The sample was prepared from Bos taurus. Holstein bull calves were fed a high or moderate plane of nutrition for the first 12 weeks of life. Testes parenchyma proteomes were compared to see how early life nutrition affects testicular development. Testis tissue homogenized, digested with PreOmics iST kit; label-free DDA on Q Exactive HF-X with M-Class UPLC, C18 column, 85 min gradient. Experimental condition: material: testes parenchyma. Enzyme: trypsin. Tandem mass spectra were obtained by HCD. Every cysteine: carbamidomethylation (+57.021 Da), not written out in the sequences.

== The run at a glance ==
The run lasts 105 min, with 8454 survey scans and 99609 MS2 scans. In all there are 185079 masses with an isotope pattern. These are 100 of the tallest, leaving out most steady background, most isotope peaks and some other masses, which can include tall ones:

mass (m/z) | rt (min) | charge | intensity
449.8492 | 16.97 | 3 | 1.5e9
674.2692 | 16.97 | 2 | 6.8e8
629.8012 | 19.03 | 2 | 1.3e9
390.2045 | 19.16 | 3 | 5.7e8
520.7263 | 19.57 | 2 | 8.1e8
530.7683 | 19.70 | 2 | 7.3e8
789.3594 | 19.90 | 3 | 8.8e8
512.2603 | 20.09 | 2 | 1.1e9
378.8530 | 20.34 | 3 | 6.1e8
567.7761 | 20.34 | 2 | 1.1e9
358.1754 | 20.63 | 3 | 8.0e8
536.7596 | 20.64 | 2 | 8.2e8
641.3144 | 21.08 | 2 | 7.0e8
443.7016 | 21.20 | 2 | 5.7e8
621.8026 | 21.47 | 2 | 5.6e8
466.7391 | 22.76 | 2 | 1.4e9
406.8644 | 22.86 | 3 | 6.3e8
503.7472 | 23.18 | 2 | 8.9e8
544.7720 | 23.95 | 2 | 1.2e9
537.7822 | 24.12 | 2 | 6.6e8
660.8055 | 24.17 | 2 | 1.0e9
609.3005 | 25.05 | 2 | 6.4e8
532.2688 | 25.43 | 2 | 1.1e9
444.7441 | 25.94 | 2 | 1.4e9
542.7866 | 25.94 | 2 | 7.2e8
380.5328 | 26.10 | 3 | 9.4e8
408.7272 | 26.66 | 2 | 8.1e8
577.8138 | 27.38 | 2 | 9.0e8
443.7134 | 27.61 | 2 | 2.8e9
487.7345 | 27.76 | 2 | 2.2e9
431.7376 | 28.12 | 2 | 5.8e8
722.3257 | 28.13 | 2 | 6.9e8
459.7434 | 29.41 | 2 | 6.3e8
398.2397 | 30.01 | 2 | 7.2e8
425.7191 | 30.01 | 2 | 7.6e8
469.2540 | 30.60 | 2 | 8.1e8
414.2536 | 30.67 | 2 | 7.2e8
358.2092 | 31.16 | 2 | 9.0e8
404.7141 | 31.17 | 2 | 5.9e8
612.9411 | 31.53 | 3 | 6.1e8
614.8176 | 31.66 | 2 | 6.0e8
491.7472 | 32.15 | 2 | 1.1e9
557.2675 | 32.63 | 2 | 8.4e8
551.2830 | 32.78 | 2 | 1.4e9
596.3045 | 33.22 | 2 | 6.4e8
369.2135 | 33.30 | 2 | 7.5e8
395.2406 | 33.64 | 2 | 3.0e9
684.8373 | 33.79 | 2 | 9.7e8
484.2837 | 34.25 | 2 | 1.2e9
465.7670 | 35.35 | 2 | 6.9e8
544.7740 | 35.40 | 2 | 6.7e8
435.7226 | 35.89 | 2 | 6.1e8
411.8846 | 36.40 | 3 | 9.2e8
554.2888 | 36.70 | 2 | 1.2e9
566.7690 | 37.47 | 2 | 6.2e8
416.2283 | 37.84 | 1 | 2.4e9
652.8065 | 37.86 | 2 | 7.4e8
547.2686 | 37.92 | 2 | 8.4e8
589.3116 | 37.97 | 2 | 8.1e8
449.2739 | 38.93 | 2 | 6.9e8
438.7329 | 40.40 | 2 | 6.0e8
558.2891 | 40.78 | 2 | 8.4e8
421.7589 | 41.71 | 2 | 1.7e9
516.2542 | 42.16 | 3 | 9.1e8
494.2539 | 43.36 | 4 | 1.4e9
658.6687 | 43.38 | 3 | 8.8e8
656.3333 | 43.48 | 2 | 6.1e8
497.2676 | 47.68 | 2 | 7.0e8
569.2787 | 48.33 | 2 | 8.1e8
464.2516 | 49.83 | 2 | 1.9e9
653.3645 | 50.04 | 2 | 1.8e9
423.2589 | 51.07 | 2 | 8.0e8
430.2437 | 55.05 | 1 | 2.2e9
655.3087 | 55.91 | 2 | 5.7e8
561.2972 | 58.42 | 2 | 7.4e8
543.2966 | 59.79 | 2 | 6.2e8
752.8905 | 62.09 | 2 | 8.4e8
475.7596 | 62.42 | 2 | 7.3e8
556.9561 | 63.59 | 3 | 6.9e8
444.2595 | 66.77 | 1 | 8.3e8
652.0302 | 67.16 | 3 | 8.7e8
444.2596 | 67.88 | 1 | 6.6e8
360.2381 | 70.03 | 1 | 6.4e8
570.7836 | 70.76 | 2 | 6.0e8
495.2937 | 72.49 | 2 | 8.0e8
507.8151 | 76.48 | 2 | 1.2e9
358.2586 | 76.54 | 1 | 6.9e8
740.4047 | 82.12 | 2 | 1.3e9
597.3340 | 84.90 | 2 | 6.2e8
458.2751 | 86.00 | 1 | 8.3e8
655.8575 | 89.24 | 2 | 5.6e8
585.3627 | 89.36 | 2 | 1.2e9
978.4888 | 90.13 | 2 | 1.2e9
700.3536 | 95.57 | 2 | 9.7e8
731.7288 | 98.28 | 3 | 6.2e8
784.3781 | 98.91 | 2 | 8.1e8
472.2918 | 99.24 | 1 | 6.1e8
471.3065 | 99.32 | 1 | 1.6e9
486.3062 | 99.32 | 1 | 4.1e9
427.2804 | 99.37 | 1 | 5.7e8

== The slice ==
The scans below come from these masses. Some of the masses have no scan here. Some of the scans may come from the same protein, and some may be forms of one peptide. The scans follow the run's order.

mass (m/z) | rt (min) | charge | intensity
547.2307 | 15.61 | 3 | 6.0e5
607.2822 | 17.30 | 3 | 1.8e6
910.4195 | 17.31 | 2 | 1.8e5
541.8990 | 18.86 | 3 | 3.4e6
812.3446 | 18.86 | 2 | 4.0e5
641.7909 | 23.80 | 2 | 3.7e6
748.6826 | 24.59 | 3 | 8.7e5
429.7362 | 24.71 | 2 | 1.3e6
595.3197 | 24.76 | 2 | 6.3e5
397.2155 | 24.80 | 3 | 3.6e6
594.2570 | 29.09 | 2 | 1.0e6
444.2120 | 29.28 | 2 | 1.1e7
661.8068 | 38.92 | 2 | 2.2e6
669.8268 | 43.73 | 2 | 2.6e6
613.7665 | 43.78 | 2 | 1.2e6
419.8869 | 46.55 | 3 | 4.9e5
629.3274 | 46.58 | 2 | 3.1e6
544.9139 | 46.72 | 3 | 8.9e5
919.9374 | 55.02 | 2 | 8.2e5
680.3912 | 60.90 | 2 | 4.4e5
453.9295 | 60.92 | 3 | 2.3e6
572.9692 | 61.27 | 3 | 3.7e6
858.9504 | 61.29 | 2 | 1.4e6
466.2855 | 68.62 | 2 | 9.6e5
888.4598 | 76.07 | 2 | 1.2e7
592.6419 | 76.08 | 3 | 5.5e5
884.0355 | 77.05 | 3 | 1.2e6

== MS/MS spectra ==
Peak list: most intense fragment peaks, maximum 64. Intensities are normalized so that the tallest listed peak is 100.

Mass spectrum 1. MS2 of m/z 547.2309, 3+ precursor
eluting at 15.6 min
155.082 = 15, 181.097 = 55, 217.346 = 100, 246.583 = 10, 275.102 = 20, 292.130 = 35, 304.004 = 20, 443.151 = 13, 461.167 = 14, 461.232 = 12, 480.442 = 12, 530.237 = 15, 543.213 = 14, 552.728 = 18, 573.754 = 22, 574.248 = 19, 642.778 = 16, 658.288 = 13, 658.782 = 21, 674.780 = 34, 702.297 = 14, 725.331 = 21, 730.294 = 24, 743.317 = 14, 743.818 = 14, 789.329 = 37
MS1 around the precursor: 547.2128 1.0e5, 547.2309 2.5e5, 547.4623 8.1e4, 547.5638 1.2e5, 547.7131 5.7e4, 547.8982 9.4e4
Top hit: YQSDSGNVSENHM(+15.99)R
Estimated probability: 0.90
Source protein: Cytochrome P450 20A1 (CYP20A1, Q5E980)
Explained peaks: 789.329 = y6, 292.130 = b2, 674.780 = y12 2+, 730.294 = y13-NH3 2+, 573.754 = y10 2+, 725.331 = y6-CH4SO, 275.102 = b2-NH3, 642.778 = y12-CH4SO 2+, 530.237 = y9 2+, 702.297 = y5

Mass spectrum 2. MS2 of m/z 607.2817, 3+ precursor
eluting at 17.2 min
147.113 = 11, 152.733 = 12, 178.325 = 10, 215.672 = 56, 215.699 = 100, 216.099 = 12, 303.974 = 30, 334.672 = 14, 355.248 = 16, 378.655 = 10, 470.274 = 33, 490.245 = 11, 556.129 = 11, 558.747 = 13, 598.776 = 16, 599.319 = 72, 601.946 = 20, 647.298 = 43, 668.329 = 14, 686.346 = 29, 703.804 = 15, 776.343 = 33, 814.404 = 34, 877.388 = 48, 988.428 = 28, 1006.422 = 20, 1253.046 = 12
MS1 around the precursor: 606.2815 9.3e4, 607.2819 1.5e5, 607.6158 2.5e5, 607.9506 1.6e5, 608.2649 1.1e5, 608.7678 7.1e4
Top hit: RVVDESQETENQEEK
Estimated probability: 0.99
Source protein: WD repeat and HMG-box DNA-binding protein 1 (WDHD1, E1B7F5)
Explained peaks: 599.319 = b5, 877.388 = y7, 647.298 = y5, 814.404 = b7, 470.274 = b4, 776.343 = y6, 686.346 = b6, 988.428 = y8-H2O, 1006.422 = y8, 355.248 = b3, 334.672 = b6-H2O 2+, 668.329 = b6-H2O, 558.747 = y9-H2O 2+, 216.099 = int SQ, 147.113 = y1

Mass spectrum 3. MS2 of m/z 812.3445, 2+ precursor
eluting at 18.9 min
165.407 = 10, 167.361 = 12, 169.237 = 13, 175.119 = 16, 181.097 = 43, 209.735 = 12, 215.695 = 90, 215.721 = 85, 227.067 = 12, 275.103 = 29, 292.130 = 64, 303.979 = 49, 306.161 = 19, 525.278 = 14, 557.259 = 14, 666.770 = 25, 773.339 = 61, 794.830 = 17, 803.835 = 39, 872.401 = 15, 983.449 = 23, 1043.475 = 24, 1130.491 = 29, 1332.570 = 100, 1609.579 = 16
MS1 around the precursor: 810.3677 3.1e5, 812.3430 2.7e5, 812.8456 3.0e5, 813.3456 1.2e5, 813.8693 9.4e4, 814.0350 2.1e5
Top hit: YQSDSGNVSENHMR
Estimated probability: 0.99
Source protein: Cytochrome P450 20A1 (CYP20A1, Q5E980)
Explained peaks: 1332.570 = y12, 292.130 = b2, 773.339 = y6, 803.835 = precursor-NH3 2+, 1130.491 = y10, 275.103 = b2-NH3, 1043.475 = y9, 306.161 = y2, 175.119 = y1, 872.401 = y7, 557.259 = y4

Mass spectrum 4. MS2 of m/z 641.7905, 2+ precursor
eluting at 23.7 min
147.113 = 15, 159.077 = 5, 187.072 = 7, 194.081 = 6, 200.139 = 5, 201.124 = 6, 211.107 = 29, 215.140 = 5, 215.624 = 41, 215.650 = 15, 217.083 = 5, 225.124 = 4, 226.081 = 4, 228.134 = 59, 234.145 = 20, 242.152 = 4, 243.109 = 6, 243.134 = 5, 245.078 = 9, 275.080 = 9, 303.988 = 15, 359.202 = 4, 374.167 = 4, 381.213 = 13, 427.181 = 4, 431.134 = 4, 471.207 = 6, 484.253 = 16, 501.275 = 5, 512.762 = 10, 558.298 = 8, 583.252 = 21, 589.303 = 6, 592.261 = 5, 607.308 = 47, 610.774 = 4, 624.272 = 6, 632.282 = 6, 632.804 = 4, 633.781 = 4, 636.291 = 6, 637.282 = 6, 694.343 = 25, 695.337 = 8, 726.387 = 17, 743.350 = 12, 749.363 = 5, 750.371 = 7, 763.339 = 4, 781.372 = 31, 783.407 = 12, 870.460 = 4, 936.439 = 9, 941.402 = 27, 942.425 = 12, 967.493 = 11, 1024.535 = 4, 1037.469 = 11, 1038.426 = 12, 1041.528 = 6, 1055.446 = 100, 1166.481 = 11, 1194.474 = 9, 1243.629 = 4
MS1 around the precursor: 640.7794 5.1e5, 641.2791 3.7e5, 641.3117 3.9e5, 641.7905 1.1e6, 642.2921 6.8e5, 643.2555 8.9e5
Top hit: VQNCSSPEFSK
Estimated probability: 0.99
Source protein: Copine-1 (CPNE1, Q08DB4)
Explained peaks: 1055.446 = y9, 228.134 = b2, 607.308 = y5, 781.372 = y7, 211.107 = b2-NH3, 941.402 = y8, 694.343 = y6, 583.252 = y10-H2O 2+, 234.145 = y2, 147.113 = y1, 381.213 = y3, 1038.426 = y9-NH3, 1166.481 = y10-NH3, 275.080 = int NC, 471.207 = y8 2+, 243.109 = int QN, 589.303 = y5-H2O, 592.261 = y10 2+, 200.139 = a2
Probably co-isolated: GEAGPSGPAGPTGAR (2+, m/z 641.31): 187.072 = b2, 501.275 = y5, 558.298 = y6, 726.387 = y8, 783.407 = y9, 967.493 = y11

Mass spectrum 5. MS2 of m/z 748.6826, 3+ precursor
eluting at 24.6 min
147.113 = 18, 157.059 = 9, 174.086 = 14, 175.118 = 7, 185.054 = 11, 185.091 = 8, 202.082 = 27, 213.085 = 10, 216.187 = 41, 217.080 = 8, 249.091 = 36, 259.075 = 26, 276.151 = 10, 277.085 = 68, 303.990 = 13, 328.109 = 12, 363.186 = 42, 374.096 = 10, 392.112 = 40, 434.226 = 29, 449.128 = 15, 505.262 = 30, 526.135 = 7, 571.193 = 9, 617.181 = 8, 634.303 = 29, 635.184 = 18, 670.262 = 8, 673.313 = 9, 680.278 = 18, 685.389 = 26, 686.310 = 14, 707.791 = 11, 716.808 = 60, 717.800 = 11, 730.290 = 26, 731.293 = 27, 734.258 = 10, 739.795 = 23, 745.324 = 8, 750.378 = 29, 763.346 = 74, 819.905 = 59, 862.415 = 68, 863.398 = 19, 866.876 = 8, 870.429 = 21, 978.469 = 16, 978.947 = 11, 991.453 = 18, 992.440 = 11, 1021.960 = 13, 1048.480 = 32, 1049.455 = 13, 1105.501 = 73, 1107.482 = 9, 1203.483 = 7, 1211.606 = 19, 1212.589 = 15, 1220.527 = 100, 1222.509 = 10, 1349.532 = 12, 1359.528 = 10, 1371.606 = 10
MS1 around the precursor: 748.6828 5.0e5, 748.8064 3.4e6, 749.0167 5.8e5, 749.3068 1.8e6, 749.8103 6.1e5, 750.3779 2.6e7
Top hit: NSSSETPAVCPQNTENQRPK
Estimated probability: 0.90
Source protein: WD repeat and HMG-box DNA-binding protein 1 (WDHD1, E1B7F5)
Explained peaks: 819.905 = y14 2+, 202.082 = b2, 870.429 = y15 2+, 1211.606 = y10, 147.113 = y1, 978.469 = y17 2+, 174.086 = a2, 1049.455 = b19 2+, 185.054 = b2-NH3
Probably co-isolated: M(+15.99)EDGGEVEEAASEK (2+, m/z 748.81): 277.085 = b2, 363.186 = y3, 392.112 = b3, 434.226 = y4, 505.262 = y5, 634.303 = y6, 763.346 = y7, 862.415 = y8, 991.453 = y9, 1048.480 = y10, 1105.501 = y11, 1220.527 = y12

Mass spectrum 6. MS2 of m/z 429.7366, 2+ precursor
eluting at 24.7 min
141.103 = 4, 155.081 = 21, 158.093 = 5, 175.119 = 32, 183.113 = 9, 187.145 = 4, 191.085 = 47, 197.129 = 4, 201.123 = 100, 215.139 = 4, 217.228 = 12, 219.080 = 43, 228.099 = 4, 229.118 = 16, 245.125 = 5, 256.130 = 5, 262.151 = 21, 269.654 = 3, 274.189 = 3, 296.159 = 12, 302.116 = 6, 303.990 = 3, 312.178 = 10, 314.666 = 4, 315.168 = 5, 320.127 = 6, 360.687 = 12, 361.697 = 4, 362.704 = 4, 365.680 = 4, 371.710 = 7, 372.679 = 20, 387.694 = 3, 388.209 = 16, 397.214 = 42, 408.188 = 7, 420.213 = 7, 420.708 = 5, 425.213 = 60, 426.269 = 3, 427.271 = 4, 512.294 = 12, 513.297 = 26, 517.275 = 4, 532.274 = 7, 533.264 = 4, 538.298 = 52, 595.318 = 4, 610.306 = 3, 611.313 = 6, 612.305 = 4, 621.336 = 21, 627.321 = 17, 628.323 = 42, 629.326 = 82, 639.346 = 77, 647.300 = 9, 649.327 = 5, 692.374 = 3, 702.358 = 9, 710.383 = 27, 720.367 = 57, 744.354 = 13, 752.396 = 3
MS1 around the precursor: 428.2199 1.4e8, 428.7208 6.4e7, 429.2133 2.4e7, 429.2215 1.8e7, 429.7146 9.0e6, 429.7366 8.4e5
Top hit: no reliable match

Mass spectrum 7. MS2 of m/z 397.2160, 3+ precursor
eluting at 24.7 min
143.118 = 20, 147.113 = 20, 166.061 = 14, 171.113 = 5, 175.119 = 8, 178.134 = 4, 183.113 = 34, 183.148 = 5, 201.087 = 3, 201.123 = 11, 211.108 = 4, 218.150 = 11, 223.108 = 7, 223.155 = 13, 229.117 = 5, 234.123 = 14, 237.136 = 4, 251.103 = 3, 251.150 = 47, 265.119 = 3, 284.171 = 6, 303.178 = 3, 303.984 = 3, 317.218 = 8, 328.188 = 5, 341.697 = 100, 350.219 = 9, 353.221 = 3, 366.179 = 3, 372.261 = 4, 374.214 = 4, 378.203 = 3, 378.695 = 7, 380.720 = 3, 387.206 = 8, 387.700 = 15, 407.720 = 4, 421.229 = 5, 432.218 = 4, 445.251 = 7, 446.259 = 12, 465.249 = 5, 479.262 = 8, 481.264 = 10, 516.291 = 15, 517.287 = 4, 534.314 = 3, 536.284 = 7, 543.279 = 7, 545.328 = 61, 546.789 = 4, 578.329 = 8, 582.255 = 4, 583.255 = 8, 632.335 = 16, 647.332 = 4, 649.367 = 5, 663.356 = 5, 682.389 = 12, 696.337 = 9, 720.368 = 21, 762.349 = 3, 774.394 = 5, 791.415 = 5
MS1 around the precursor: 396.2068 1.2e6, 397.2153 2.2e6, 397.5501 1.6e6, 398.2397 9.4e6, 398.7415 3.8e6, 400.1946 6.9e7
Top hit: EVGIQEIHHK
Estimated probability: 0.99
Source protein: Elongator complex protein 3 (ELP3, Q2KJ61)
Explained peaks: 147.113 = y1, 387.700 = y6-NH3 2+, 201.123 = a2, 481.264 = y8 2+, 387.206 = y6-H2O 2+, 284.171 = y2, 663.356 = y5, 791.415 = y6, 229.117 = b2, 421.229 = y3, 774.394 = y6-NH3, 211.108 = b2-H2O, 517.287 = y4-NH3, 534.314 = y4

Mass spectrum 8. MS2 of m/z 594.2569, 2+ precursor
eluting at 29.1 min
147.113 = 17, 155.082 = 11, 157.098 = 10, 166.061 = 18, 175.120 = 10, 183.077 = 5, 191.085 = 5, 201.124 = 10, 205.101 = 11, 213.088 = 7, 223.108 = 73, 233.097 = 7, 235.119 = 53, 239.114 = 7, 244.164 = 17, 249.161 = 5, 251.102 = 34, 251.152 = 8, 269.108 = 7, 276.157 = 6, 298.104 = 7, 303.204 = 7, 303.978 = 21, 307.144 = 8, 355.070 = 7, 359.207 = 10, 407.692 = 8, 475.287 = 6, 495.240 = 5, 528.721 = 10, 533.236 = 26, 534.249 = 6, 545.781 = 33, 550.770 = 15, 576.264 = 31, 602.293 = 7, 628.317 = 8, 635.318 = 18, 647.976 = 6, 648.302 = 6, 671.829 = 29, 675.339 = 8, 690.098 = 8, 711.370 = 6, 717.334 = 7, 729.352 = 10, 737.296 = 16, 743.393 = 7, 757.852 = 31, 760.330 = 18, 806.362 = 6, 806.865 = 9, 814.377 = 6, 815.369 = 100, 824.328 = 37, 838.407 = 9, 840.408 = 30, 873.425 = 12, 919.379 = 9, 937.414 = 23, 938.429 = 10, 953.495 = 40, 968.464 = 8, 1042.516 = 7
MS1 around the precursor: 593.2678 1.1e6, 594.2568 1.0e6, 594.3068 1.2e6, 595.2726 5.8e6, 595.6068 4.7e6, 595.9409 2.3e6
Top hit: SYLSGM(+15.99)PECK
Estimated probability: 0.99
Source protein: AP-2 complex subunit mu (AP2M1, Q3ZC13)
Explained peaks: 223.108 = a2, 824.328 = y7, 251.102 = b2, 533.236 = y4, 937.414 = y8, 760.330 = y7-CH4SO, 147.113 = y1, 737.296 = y6, 307.144 = y2

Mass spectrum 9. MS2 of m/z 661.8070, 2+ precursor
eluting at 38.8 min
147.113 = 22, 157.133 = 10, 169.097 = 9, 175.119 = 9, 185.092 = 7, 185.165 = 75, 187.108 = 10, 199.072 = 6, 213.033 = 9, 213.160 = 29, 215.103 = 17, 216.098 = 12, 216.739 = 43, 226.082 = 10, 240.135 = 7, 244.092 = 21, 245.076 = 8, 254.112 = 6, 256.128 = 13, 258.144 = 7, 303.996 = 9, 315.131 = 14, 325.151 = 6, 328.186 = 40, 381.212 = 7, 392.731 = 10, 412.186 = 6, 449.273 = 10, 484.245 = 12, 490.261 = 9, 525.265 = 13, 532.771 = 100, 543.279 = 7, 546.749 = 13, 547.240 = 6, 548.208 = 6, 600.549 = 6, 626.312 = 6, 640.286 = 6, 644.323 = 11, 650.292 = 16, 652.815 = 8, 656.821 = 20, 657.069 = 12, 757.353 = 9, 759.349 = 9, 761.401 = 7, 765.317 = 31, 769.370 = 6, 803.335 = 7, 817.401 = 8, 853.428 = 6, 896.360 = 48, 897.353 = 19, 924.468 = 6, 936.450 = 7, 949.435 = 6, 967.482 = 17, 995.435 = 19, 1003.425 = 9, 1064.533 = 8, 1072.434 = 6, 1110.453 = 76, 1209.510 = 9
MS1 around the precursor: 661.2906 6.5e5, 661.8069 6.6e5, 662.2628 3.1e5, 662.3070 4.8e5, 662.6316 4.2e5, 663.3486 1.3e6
Top hit: IVDVMDCSQQK
Estimated probability: 0.99
Source protein: WD repeat and HMG-box DNA-binding protein 1 (WDHD1, E1B7F5)
Explained peaks: 1110.453 = y9, 185.165 = a2, 896.360 = y7, 328.186 = b3, 765.317 = y6, 213.160 = b2, 147.113 = y1, 995.435 = y8, 650.292 = y5, 490.261 = y4, 258.144 = y2-NH3
Probably co-isolated: SPSASITDEDSNV (2+, m/z 661.29): 185.092 = b2, 543.279 = b6, 644.323 = b7, 759.349 = b8, 1003.425 = b10

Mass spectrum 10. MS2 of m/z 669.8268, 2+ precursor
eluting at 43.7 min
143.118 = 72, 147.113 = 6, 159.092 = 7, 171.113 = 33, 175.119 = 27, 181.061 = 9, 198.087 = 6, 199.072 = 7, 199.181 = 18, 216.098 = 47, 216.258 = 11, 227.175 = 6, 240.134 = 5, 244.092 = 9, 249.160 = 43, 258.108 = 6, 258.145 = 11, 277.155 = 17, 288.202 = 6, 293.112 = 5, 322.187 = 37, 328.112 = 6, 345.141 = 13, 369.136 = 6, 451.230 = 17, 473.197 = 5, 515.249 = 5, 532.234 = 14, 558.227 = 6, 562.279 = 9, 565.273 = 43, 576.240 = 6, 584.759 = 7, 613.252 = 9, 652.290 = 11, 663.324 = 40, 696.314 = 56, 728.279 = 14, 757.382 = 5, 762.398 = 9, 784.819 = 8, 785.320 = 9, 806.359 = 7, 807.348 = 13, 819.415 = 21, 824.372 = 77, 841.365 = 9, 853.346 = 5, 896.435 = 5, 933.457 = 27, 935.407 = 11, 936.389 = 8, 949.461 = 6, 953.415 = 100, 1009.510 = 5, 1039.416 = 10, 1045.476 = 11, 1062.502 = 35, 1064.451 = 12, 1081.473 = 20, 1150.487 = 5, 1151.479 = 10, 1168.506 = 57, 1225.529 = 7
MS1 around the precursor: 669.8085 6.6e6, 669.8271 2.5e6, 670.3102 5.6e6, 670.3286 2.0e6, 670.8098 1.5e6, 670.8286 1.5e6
Top hit: LYENGVTNCLR
Estimated probability: 0.99
Source protein: Cytochrome P450 20A1 (CYP20A1, Q5E980)
Explained peaks: 249.160 = a2, 663.324 = y5, 1062.502 = y9, 933.457 = y8, 175.119 = y1, 819.415 = y7, 277.155 = b2, 1045.476 = y9-NH3, 562.279 = y4, 762.398 = y6, 288.202 = y2
Probably co-isolated: GISQEQMNEFR (2+, m/z 669.81): 171.113 = b2, 258.145 = b3, 322.187 = y2, 451.230 = y3, 515.249 = b5, 565.273 = y4, 696.314 = y5, 824.372 = y6, 953.415 = y7, 1081.473 = y8, 1168.506 = y9

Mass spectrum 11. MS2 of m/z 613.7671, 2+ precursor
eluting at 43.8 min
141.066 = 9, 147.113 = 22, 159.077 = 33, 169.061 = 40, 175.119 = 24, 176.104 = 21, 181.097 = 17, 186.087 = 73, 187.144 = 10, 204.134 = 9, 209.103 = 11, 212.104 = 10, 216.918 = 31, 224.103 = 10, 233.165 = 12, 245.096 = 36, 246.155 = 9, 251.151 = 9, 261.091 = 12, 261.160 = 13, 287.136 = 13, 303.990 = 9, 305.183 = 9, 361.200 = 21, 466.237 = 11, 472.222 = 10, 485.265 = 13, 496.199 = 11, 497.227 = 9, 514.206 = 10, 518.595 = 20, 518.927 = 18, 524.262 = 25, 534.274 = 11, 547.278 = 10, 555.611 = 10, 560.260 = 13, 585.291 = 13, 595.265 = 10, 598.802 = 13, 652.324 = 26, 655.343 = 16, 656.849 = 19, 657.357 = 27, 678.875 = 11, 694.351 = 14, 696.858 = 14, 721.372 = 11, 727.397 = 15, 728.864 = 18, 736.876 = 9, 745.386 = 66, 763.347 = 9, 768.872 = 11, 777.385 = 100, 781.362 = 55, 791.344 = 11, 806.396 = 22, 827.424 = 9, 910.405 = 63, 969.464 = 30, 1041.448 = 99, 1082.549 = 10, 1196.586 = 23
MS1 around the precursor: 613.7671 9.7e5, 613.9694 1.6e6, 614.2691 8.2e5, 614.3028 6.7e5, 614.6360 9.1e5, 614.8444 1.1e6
Top hit: GQMEEQYWR
Estimated probability: 0.99
Source protein: WD repeat and HMG-box DNA-binding protein 1 (WDHD1, E1B7F5)
Explained peaks: 1041.448 = y7, 186.087 = b2, 910.405 = y6, 781.362 = y5, 169.061 = b2-NH3, 652.324 = y4, 524.262 = y3, 175.119 = y1, 361.200 = y2, 763.347 = y5-H2O
Probably co-isolated: TGQPM(+15.99)INLYTDRETGK (3+, m/z 613.97): 147.113 = y1, 159.077 = b2, 204.134 = y2, 287.136 = b3, 305.183 = y3, 806.396 = y7, 969.464 = y8, 1082.549 = y9, 1196.586 = y10

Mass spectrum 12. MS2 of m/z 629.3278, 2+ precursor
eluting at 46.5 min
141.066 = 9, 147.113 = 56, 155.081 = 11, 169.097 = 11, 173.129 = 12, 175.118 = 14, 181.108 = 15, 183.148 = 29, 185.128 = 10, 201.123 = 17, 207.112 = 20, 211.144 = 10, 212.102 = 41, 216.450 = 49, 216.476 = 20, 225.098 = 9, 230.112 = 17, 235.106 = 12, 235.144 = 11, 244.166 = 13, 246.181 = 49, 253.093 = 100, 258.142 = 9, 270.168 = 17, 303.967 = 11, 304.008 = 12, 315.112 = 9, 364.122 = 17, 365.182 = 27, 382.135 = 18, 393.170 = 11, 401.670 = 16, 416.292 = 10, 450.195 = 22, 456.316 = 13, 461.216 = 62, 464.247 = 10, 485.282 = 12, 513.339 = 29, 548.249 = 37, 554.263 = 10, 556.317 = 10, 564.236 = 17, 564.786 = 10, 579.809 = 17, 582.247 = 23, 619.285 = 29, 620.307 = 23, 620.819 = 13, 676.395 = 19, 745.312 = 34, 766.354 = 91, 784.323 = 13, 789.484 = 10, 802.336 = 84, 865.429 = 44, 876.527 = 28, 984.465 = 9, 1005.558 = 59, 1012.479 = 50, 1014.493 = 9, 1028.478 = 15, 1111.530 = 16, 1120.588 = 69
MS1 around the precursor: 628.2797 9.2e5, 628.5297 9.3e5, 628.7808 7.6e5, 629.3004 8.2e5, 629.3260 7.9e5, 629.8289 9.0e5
Top hit: HDESLYGPIVK
Estimated probability: 0.99
Source protein: Protein O-glucosyltransferase 2 (POGLUT2, A0AAA9SME9)
Explained peaks: 253.093 = b2, 802.336 = b7, 1120.588 = y10, 1005.558 = y9, 147.113 = y1, 1012.479 = b9, 246.181 = y2, 745.312 = b6, 513.339 = y5, 183.148 = int PI-CO, 876.527 = y8, 582.247 = b5, 450.195 = b8 2+, 676.395 = y6, 382.135 = b3, 564.236 = b5-H2O, 201.123 = int SL, 364.122 = b3-H2O, 401.670 = b7 2+, 1111.530 = b10, 456.316 = y4, 784.323 = b7-H2O, 620.819 = precursor-NH3 2+, 173.129 = int SL-CO, 155.081 = int GP, 789.484 = y7, 211.144 = int PI, 225.098 = a2

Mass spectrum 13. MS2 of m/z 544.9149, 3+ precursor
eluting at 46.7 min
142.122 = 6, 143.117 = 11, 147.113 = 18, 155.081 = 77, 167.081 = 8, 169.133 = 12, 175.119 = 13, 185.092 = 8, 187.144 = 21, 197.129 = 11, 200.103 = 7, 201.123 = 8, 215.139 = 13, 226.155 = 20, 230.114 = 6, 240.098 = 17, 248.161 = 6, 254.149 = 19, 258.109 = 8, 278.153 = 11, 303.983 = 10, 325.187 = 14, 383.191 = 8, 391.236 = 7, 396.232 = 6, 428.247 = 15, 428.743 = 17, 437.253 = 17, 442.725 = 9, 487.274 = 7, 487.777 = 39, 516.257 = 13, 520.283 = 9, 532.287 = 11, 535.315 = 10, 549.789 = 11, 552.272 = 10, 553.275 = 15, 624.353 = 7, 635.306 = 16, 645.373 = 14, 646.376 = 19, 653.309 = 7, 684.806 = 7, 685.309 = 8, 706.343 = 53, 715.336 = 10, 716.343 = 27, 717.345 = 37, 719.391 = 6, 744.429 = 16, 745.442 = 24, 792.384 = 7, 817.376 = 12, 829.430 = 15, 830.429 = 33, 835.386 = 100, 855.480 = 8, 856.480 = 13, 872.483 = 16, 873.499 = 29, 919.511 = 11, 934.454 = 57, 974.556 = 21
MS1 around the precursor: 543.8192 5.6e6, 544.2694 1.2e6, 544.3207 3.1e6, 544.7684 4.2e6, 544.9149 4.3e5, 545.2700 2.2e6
Top hit: EMNCPETFAQIHR
Estimated probability: 0.90
Source protein: Protein O-glucosyltransferase 2 (POGLUT2, A0AAA9SME9)
Explained peaks: 872.483 = y7, 175.119 = y1, 549.789 = y9 2+, 624.353 = y5
Probably co-isolated: GPVEADELMK (2+, m/z 544.77): 147.113 = y1, 155.081 = b2, 254.149 = b3, 278.153 = y2, 383.191 = b4, 391.236 = y3, 520.283 = y4, 635.306 = y5, 706.343 = y6, 835.386 = y7, 934.454 = y8

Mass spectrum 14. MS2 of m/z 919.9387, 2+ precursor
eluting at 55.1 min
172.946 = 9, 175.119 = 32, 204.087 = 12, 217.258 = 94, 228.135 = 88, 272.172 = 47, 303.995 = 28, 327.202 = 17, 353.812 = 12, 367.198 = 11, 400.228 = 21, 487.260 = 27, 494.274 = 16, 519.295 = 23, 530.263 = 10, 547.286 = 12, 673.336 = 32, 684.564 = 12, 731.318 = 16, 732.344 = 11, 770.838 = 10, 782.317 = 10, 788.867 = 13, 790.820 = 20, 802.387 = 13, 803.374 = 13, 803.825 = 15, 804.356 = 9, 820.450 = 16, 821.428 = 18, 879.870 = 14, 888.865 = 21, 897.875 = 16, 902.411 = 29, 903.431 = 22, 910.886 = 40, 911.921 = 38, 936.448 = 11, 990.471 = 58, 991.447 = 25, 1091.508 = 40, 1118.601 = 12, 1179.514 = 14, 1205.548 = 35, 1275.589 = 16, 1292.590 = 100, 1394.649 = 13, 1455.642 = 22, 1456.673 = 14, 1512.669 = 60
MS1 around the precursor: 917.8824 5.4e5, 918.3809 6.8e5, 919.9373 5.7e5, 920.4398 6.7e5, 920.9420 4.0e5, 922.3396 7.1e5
Top hit: LNVGYSNTSTEWSQPR
Estimated probability: 0.99
Source protein: WD repeat and HMG-box DNA-binding protein 1 (WDHD1, E1B7F5)
Explained peaks: 1292.590 = y11, 228.135 = b2, 1512.669 = y13, 990.471 = y8, 272.172 = y2, 1091.508 = y9, 1205.548 = y10, 175.119 = y1, 673.336 = y5, 487.260 = y4, 519.295 = a5, 903.431 = y7, 1455.642 = y12, 400.228 = y3, 327.202 = b3, 802.387 = y6, 547.286 = b5, 367.198 = b4-NH3, 936.448 = b9, 530.263 = b5-NH3

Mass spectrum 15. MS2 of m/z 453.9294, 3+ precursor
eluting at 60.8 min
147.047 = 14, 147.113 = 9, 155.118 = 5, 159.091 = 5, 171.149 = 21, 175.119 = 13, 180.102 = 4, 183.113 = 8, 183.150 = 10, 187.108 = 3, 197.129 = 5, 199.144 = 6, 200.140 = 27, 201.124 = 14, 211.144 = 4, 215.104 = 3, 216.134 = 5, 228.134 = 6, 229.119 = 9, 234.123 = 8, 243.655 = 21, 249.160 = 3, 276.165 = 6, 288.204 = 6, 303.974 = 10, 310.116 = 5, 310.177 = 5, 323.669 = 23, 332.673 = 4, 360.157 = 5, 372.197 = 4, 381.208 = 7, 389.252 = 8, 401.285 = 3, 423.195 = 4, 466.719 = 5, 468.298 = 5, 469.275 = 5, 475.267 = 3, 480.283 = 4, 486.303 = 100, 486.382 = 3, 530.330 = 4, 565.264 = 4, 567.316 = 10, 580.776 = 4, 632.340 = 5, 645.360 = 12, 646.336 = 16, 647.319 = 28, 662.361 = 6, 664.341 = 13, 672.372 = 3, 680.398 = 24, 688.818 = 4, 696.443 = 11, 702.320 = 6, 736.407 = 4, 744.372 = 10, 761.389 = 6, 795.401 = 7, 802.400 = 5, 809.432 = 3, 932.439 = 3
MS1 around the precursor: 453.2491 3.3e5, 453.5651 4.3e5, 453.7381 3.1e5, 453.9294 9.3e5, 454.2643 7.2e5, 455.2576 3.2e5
Top hit: QILHGDPLPLTR
Estimated probability: 0.99
Source protein: WD repeat and HMG-box DNA-binding protein 1 (WDHD1, E1B7F5)
Explained peaks: 486.303 = y4, 647.319 = b6-NH3, 323.669 = b6-H2O 2+, 243.655 = y4 2+, 646.336 = b6-H2O, 664.341 = b6, 175.119 = y1, 696.443 = y6, 183.150 = int PL-CO, 744.372 = b7-NH3, 389.252 = y3, 381.208 = b7 2+, 761.389 = b7, 276.165 = y2, 310.116 = int HGD, 468.298 = y4-H2O, 469.275 = y4-NH3, 423.195 = int LHGD, 211.144 = int PL, 372.197 = b7-H2O 2+, 332.673 = b6 2+, 475.267 = b4-NH3

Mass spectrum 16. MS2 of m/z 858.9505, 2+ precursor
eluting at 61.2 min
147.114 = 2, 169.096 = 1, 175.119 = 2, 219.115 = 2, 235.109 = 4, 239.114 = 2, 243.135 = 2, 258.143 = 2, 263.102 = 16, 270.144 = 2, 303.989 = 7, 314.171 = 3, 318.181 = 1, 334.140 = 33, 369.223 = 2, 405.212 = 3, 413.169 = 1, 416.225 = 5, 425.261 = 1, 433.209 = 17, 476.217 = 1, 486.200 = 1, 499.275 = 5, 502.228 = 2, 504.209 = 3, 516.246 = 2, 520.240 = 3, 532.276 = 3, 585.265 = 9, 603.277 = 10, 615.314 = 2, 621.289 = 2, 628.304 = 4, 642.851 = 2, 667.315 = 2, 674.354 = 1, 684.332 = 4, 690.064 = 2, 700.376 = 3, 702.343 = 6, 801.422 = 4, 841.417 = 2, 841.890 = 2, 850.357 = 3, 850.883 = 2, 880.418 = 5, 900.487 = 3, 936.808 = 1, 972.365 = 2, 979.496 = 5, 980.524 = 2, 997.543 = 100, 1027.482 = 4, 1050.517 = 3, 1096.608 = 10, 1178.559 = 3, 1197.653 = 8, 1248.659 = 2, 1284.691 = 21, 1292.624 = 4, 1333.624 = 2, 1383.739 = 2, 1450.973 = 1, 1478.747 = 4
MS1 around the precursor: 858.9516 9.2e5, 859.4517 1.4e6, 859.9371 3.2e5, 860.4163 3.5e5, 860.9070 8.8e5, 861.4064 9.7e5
Top hit: DFAVSTVPVTSTSHLR
Estimated probability: 0.99
Source protein: Putative hydrolase DDAH2 (DDAH2, Q3SX44)
Explained peaks: 997.543 = y9, 334.140 = b3, 1284.691 = y12, 433.209 = b4, 263.102 = b2, 1096.608 = y10, 603.277 = b6-H2O, 1197.653 = y11, 702.343 = b7-H2O, 499.275 = y9 2+, 1292.624 = b13, 235.109 = a2, 801.422 = y7, 405.212 = a4, 700.376 = y6, 900.487 = y8, 520.240 = b5, 621.289 = b6, 980.524 = y9-NH3, 175.119 = y1, 642.851 = y12 2+, 258.143 = int AVS, 219.115 = int FA, 502.228 = b5-H2O, 318.181 = int FAV, 425.261 = y3

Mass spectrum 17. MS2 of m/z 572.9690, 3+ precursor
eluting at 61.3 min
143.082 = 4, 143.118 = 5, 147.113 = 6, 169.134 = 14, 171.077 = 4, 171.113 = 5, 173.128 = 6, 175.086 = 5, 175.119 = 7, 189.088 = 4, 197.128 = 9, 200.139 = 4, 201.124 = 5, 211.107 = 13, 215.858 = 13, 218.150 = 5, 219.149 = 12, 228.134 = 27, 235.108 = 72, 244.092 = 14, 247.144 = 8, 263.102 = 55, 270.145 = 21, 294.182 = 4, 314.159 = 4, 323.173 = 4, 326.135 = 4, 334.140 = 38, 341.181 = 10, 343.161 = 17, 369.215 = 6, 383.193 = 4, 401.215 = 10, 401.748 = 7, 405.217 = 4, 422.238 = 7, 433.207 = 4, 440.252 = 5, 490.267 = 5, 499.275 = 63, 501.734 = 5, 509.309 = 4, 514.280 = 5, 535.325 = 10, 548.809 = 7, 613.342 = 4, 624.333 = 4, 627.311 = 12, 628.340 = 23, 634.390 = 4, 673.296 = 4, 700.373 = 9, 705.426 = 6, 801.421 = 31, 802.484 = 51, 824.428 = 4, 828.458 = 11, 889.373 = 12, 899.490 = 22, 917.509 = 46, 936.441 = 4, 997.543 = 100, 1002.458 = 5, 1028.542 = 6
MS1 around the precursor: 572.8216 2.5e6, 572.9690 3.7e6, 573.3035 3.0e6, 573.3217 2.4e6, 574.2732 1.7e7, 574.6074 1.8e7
The same neutral mass as scan 16, in a different charge state and at about the same time. Recurring here: scan 16's b2, b3, b4, y1, y6, y7, y9 and y9 2+.
Top hit: DFAVSTVPVTSTSHLR
Estimated probability: 0.99
Source protein: Putative hydrolase DDAH2 (DDAH2, Q3SX44)
Explained peaks: 997.543 = y9, 235.108 = a2, 499.275 = y9 2+, 263.102 = b2, 334.140 = b3, 801.421 = y7, 169.134 = int VP-CO, 401.215 = y7 2+, 700.373 = y6, 197.128 = int VP, 548.809 = y10 2+, 175.119 = y1, 173.128 = int TV-CO, 490.267 = y9-H2O 2+, 143.118 = int AV-CO, 171.113 = int AV, 201.124 = int TV, 171.077 = int ST-H2O, 189.088 = int ST, 433.207 = b4, 613.342 = y5
Probably co-isolated: VQDPAVLQFK (2+, m/z 572.82): 147.113 = y1, 228.134 = b2, 294.182 = y2, 343.161 = b3, 422.238 = y3, 535.325 = y4, 634.390 = y5, 705.426 = y6, 802.484 = y7, 917.509 = y8

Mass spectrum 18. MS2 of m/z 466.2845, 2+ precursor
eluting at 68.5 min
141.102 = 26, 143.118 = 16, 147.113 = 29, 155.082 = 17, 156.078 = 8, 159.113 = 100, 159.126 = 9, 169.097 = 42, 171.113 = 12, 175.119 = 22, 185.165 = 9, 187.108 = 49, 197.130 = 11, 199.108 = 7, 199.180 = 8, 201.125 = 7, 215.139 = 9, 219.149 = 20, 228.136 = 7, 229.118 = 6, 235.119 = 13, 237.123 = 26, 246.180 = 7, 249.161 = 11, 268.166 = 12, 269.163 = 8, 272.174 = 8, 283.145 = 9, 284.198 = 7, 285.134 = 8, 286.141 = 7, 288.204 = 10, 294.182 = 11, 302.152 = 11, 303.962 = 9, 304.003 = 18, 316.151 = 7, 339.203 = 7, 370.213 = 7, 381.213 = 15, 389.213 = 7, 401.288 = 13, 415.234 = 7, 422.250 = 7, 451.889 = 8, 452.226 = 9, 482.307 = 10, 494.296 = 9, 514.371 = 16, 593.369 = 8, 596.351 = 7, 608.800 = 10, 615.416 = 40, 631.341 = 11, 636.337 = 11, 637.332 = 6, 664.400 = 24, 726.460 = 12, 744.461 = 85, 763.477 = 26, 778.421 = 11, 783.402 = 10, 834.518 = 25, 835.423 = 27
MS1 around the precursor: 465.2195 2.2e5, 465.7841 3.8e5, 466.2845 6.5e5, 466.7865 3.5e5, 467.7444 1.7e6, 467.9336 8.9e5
Top hit: PAVAVLSFK
Estimated probability: 0.99
Source protein: WD repeat and HMG-box DNA-binding protein 1 (WDHD1, E1B7F5)
Explained peaks: 169.097 = b2, 147.113 = y1, 141.102 = a2, 763.477 = y7, 834.518 = y8, 664.400 = y6, 381.213 = y3, 268.166 = b3, 294.182 = y2, 494.296 = y4, 593.369 = y5, 284.198 = int AVL, 339.203 = b4

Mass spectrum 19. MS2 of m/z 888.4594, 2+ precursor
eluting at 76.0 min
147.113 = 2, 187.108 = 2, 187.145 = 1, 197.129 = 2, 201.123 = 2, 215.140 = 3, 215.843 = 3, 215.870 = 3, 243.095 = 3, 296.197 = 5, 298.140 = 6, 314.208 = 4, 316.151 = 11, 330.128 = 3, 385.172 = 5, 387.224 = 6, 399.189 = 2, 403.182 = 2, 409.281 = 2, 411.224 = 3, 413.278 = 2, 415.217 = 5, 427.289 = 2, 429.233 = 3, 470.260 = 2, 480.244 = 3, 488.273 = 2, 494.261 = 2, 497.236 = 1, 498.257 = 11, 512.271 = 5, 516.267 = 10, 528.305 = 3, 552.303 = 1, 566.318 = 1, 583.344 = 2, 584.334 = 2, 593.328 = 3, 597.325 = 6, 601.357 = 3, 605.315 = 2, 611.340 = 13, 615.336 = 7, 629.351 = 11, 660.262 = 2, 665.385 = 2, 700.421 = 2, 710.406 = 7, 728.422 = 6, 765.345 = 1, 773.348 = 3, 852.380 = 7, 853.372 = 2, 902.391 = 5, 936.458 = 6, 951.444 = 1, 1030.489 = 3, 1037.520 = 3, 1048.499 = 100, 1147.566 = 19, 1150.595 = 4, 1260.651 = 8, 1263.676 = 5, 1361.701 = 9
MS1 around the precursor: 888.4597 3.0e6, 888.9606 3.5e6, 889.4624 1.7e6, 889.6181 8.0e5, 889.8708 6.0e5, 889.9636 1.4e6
Top hit: LSDVTLVPVSCSELEK
Estimated probability: 0.99
Source protein: Putative hydrolase DDAH2 (DDAH2, Q3SX44)
Explained peaks: 1048.499 = y9, 1147.566 = y10, 611.340 = b6-H2O, 316.151 = b3, 498.257 = b5-H2O, 629.351 = b6, 516.267 = b5, 1361.701 = y12, 1260.651 = y11, 852.380 = y7, 710.406 = b7-H2O, 298.140 = b3-H2O, 728.422 = b7, 387.224 = a4, 415.217 = b4, 296.197 = int VPV, 314.208 = int VTL, 215.140 = int TL, 1030.489 = y9-H2O, 601.357 = a6, 429.233 = int DVTL, 403.182 = int SDVT, 201.123 = b2, 660.262 = int PVSCSE, 413.278 = int VTLV, 488.273 = a5, 605.315 = y5, 409.281 = int LVPV, 700.421 = a7, 197.129 = int VP, 187.108 = int VS, 147.113 = y1, 187.145 = int TL-CO, 951.444 = y8, 765.345 = y6

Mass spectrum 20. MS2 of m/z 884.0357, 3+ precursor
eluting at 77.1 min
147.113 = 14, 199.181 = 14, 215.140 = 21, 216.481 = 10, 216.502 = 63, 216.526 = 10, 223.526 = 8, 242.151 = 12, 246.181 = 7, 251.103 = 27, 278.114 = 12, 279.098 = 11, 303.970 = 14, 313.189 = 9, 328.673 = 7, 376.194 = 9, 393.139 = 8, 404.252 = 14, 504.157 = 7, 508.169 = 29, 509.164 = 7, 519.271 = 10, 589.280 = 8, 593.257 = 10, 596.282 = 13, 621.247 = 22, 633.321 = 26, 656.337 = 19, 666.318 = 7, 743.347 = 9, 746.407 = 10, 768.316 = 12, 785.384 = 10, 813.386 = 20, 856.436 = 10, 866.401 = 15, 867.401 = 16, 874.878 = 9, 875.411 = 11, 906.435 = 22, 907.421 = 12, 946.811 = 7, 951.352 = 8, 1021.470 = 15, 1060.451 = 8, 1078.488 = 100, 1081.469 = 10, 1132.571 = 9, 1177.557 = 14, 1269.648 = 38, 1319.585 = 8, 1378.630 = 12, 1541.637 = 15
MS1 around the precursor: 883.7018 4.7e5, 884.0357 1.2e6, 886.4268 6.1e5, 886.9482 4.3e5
Top hit: DYNDLFDGDDTSNVGDCLNDSAVK via the M+1 peak
Estimated probability: 0.99
Source protein: WD repeat and HMG-box DNA-binding protein 1 (WDHD1, E1B7F5)
Explained peaks: 1078.488 = y10, 508.169 = b4, 251.103 = a2, 633.321 = y6, 621.247 = b5, 906.435 = y8, 1021.470 = y9, 1177.557 = y11, 404.252 = y4, 147.113 = y1, 768.316 = b6, 278.114 = int YN, 1378.630 = y13, 279.098 = b2, 519.271 = y5, 746.407 = y7, 593.257 = a5, 874.878 = y17-H2O 2+, 393.139 = b3, 589.280 = y11 2+, 246.181 = y2

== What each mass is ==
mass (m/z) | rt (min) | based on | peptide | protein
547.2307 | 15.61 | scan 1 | YQSDSGNVSENHM(+15.99)R | CYP20A1
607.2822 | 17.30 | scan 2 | RVVDESQETENQEEK | WDHD1
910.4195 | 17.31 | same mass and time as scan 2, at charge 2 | RVVDESQETENQEEK | WDHD1
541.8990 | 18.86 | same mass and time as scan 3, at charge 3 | YQSDSGNVSENHMR | CYP20A1
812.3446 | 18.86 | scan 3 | YQSDSGNVSENHMR | CYP20A1
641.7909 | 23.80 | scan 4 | VQNCSSPEFSK | CPNE1
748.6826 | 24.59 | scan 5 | NSSSETPAVCPQNTENQRPK | WDHD1
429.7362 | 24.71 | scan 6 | unassigned | -
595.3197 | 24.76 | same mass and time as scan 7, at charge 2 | EVGIQEIHHK | ELP3
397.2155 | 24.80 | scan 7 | EVGIQEIHHK | ELP3
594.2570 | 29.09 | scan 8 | SYLSGM(+15.99)PECK | AP2M1
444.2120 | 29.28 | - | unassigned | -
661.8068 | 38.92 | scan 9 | IVDVMDCSQQK | WDHD1
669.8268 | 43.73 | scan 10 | LYENGVTNCLR | CYP20A1
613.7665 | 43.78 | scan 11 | GQMEEQYWR | WDHD1
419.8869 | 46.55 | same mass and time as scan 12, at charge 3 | HDESLYGPIVK | POGLUT2
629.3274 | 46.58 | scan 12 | HDESLYGPIVK | POGLUT2
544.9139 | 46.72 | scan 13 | EMNCPETFAQIHR | POGLUT2
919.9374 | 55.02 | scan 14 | LNVGYSNTSTEWSQPR | WDHD1
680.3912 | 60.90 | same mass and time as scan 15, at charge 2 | QILHGDPLPLTR | WDHD1
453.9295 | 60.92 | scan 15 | QILHGDPLPLTR | WDHD1
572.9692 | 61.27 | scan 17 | DFAVSTVPVTSTSHLR | DDAH2
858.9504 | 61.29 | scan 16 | DFAVSTVPVTSTSHLR | DDAH2
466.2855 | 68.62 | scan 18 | PAVAVLSFK | WDHD1
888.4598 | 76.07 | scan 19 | LSDVTLVPVSCSELEK | DDAH2
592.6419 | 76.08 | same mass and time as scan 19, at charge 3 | LSDVTLVPVSCSELEK | DDAH2
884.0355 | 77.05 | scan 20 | DYNDLFDGDDTSNVGDCLNDSAVK via the M+1 peak | WDHD1

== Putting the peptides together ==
- Scans 1, 3 and 10: 2 peptides of Cytochrome P450 20A1 (CYP20A1, Q5E980). These scans cover residues 110-123 and 126-136 of its 462 residues.
- Scans 2, 5, 9, 11, 14, 15, 18 and 20: 8 peptides of WD repeat and HMG-box DNA-binding protein 1 (WDHD1, E1B7F5). These scans cover residues 120-130, 322-345, 611-622, 703-711, 722-730, 839-854, 999-1018 and 1084-1098 of its 1127 residues.
- Scans 12 and 13: 2 peptides of Protein O-glucosyltransferase 2 (POGLUT2, A0AAA9SME9). These scans cover residues 150-162 and 342-352 of its 550 residues.
- Scans 16, 17 and 19: 2 peptides of Putative hydrolase DDAH2 (DDAH2, Q3SX44). These scans cover residues 158-173 and 252-267 of its 285 residues.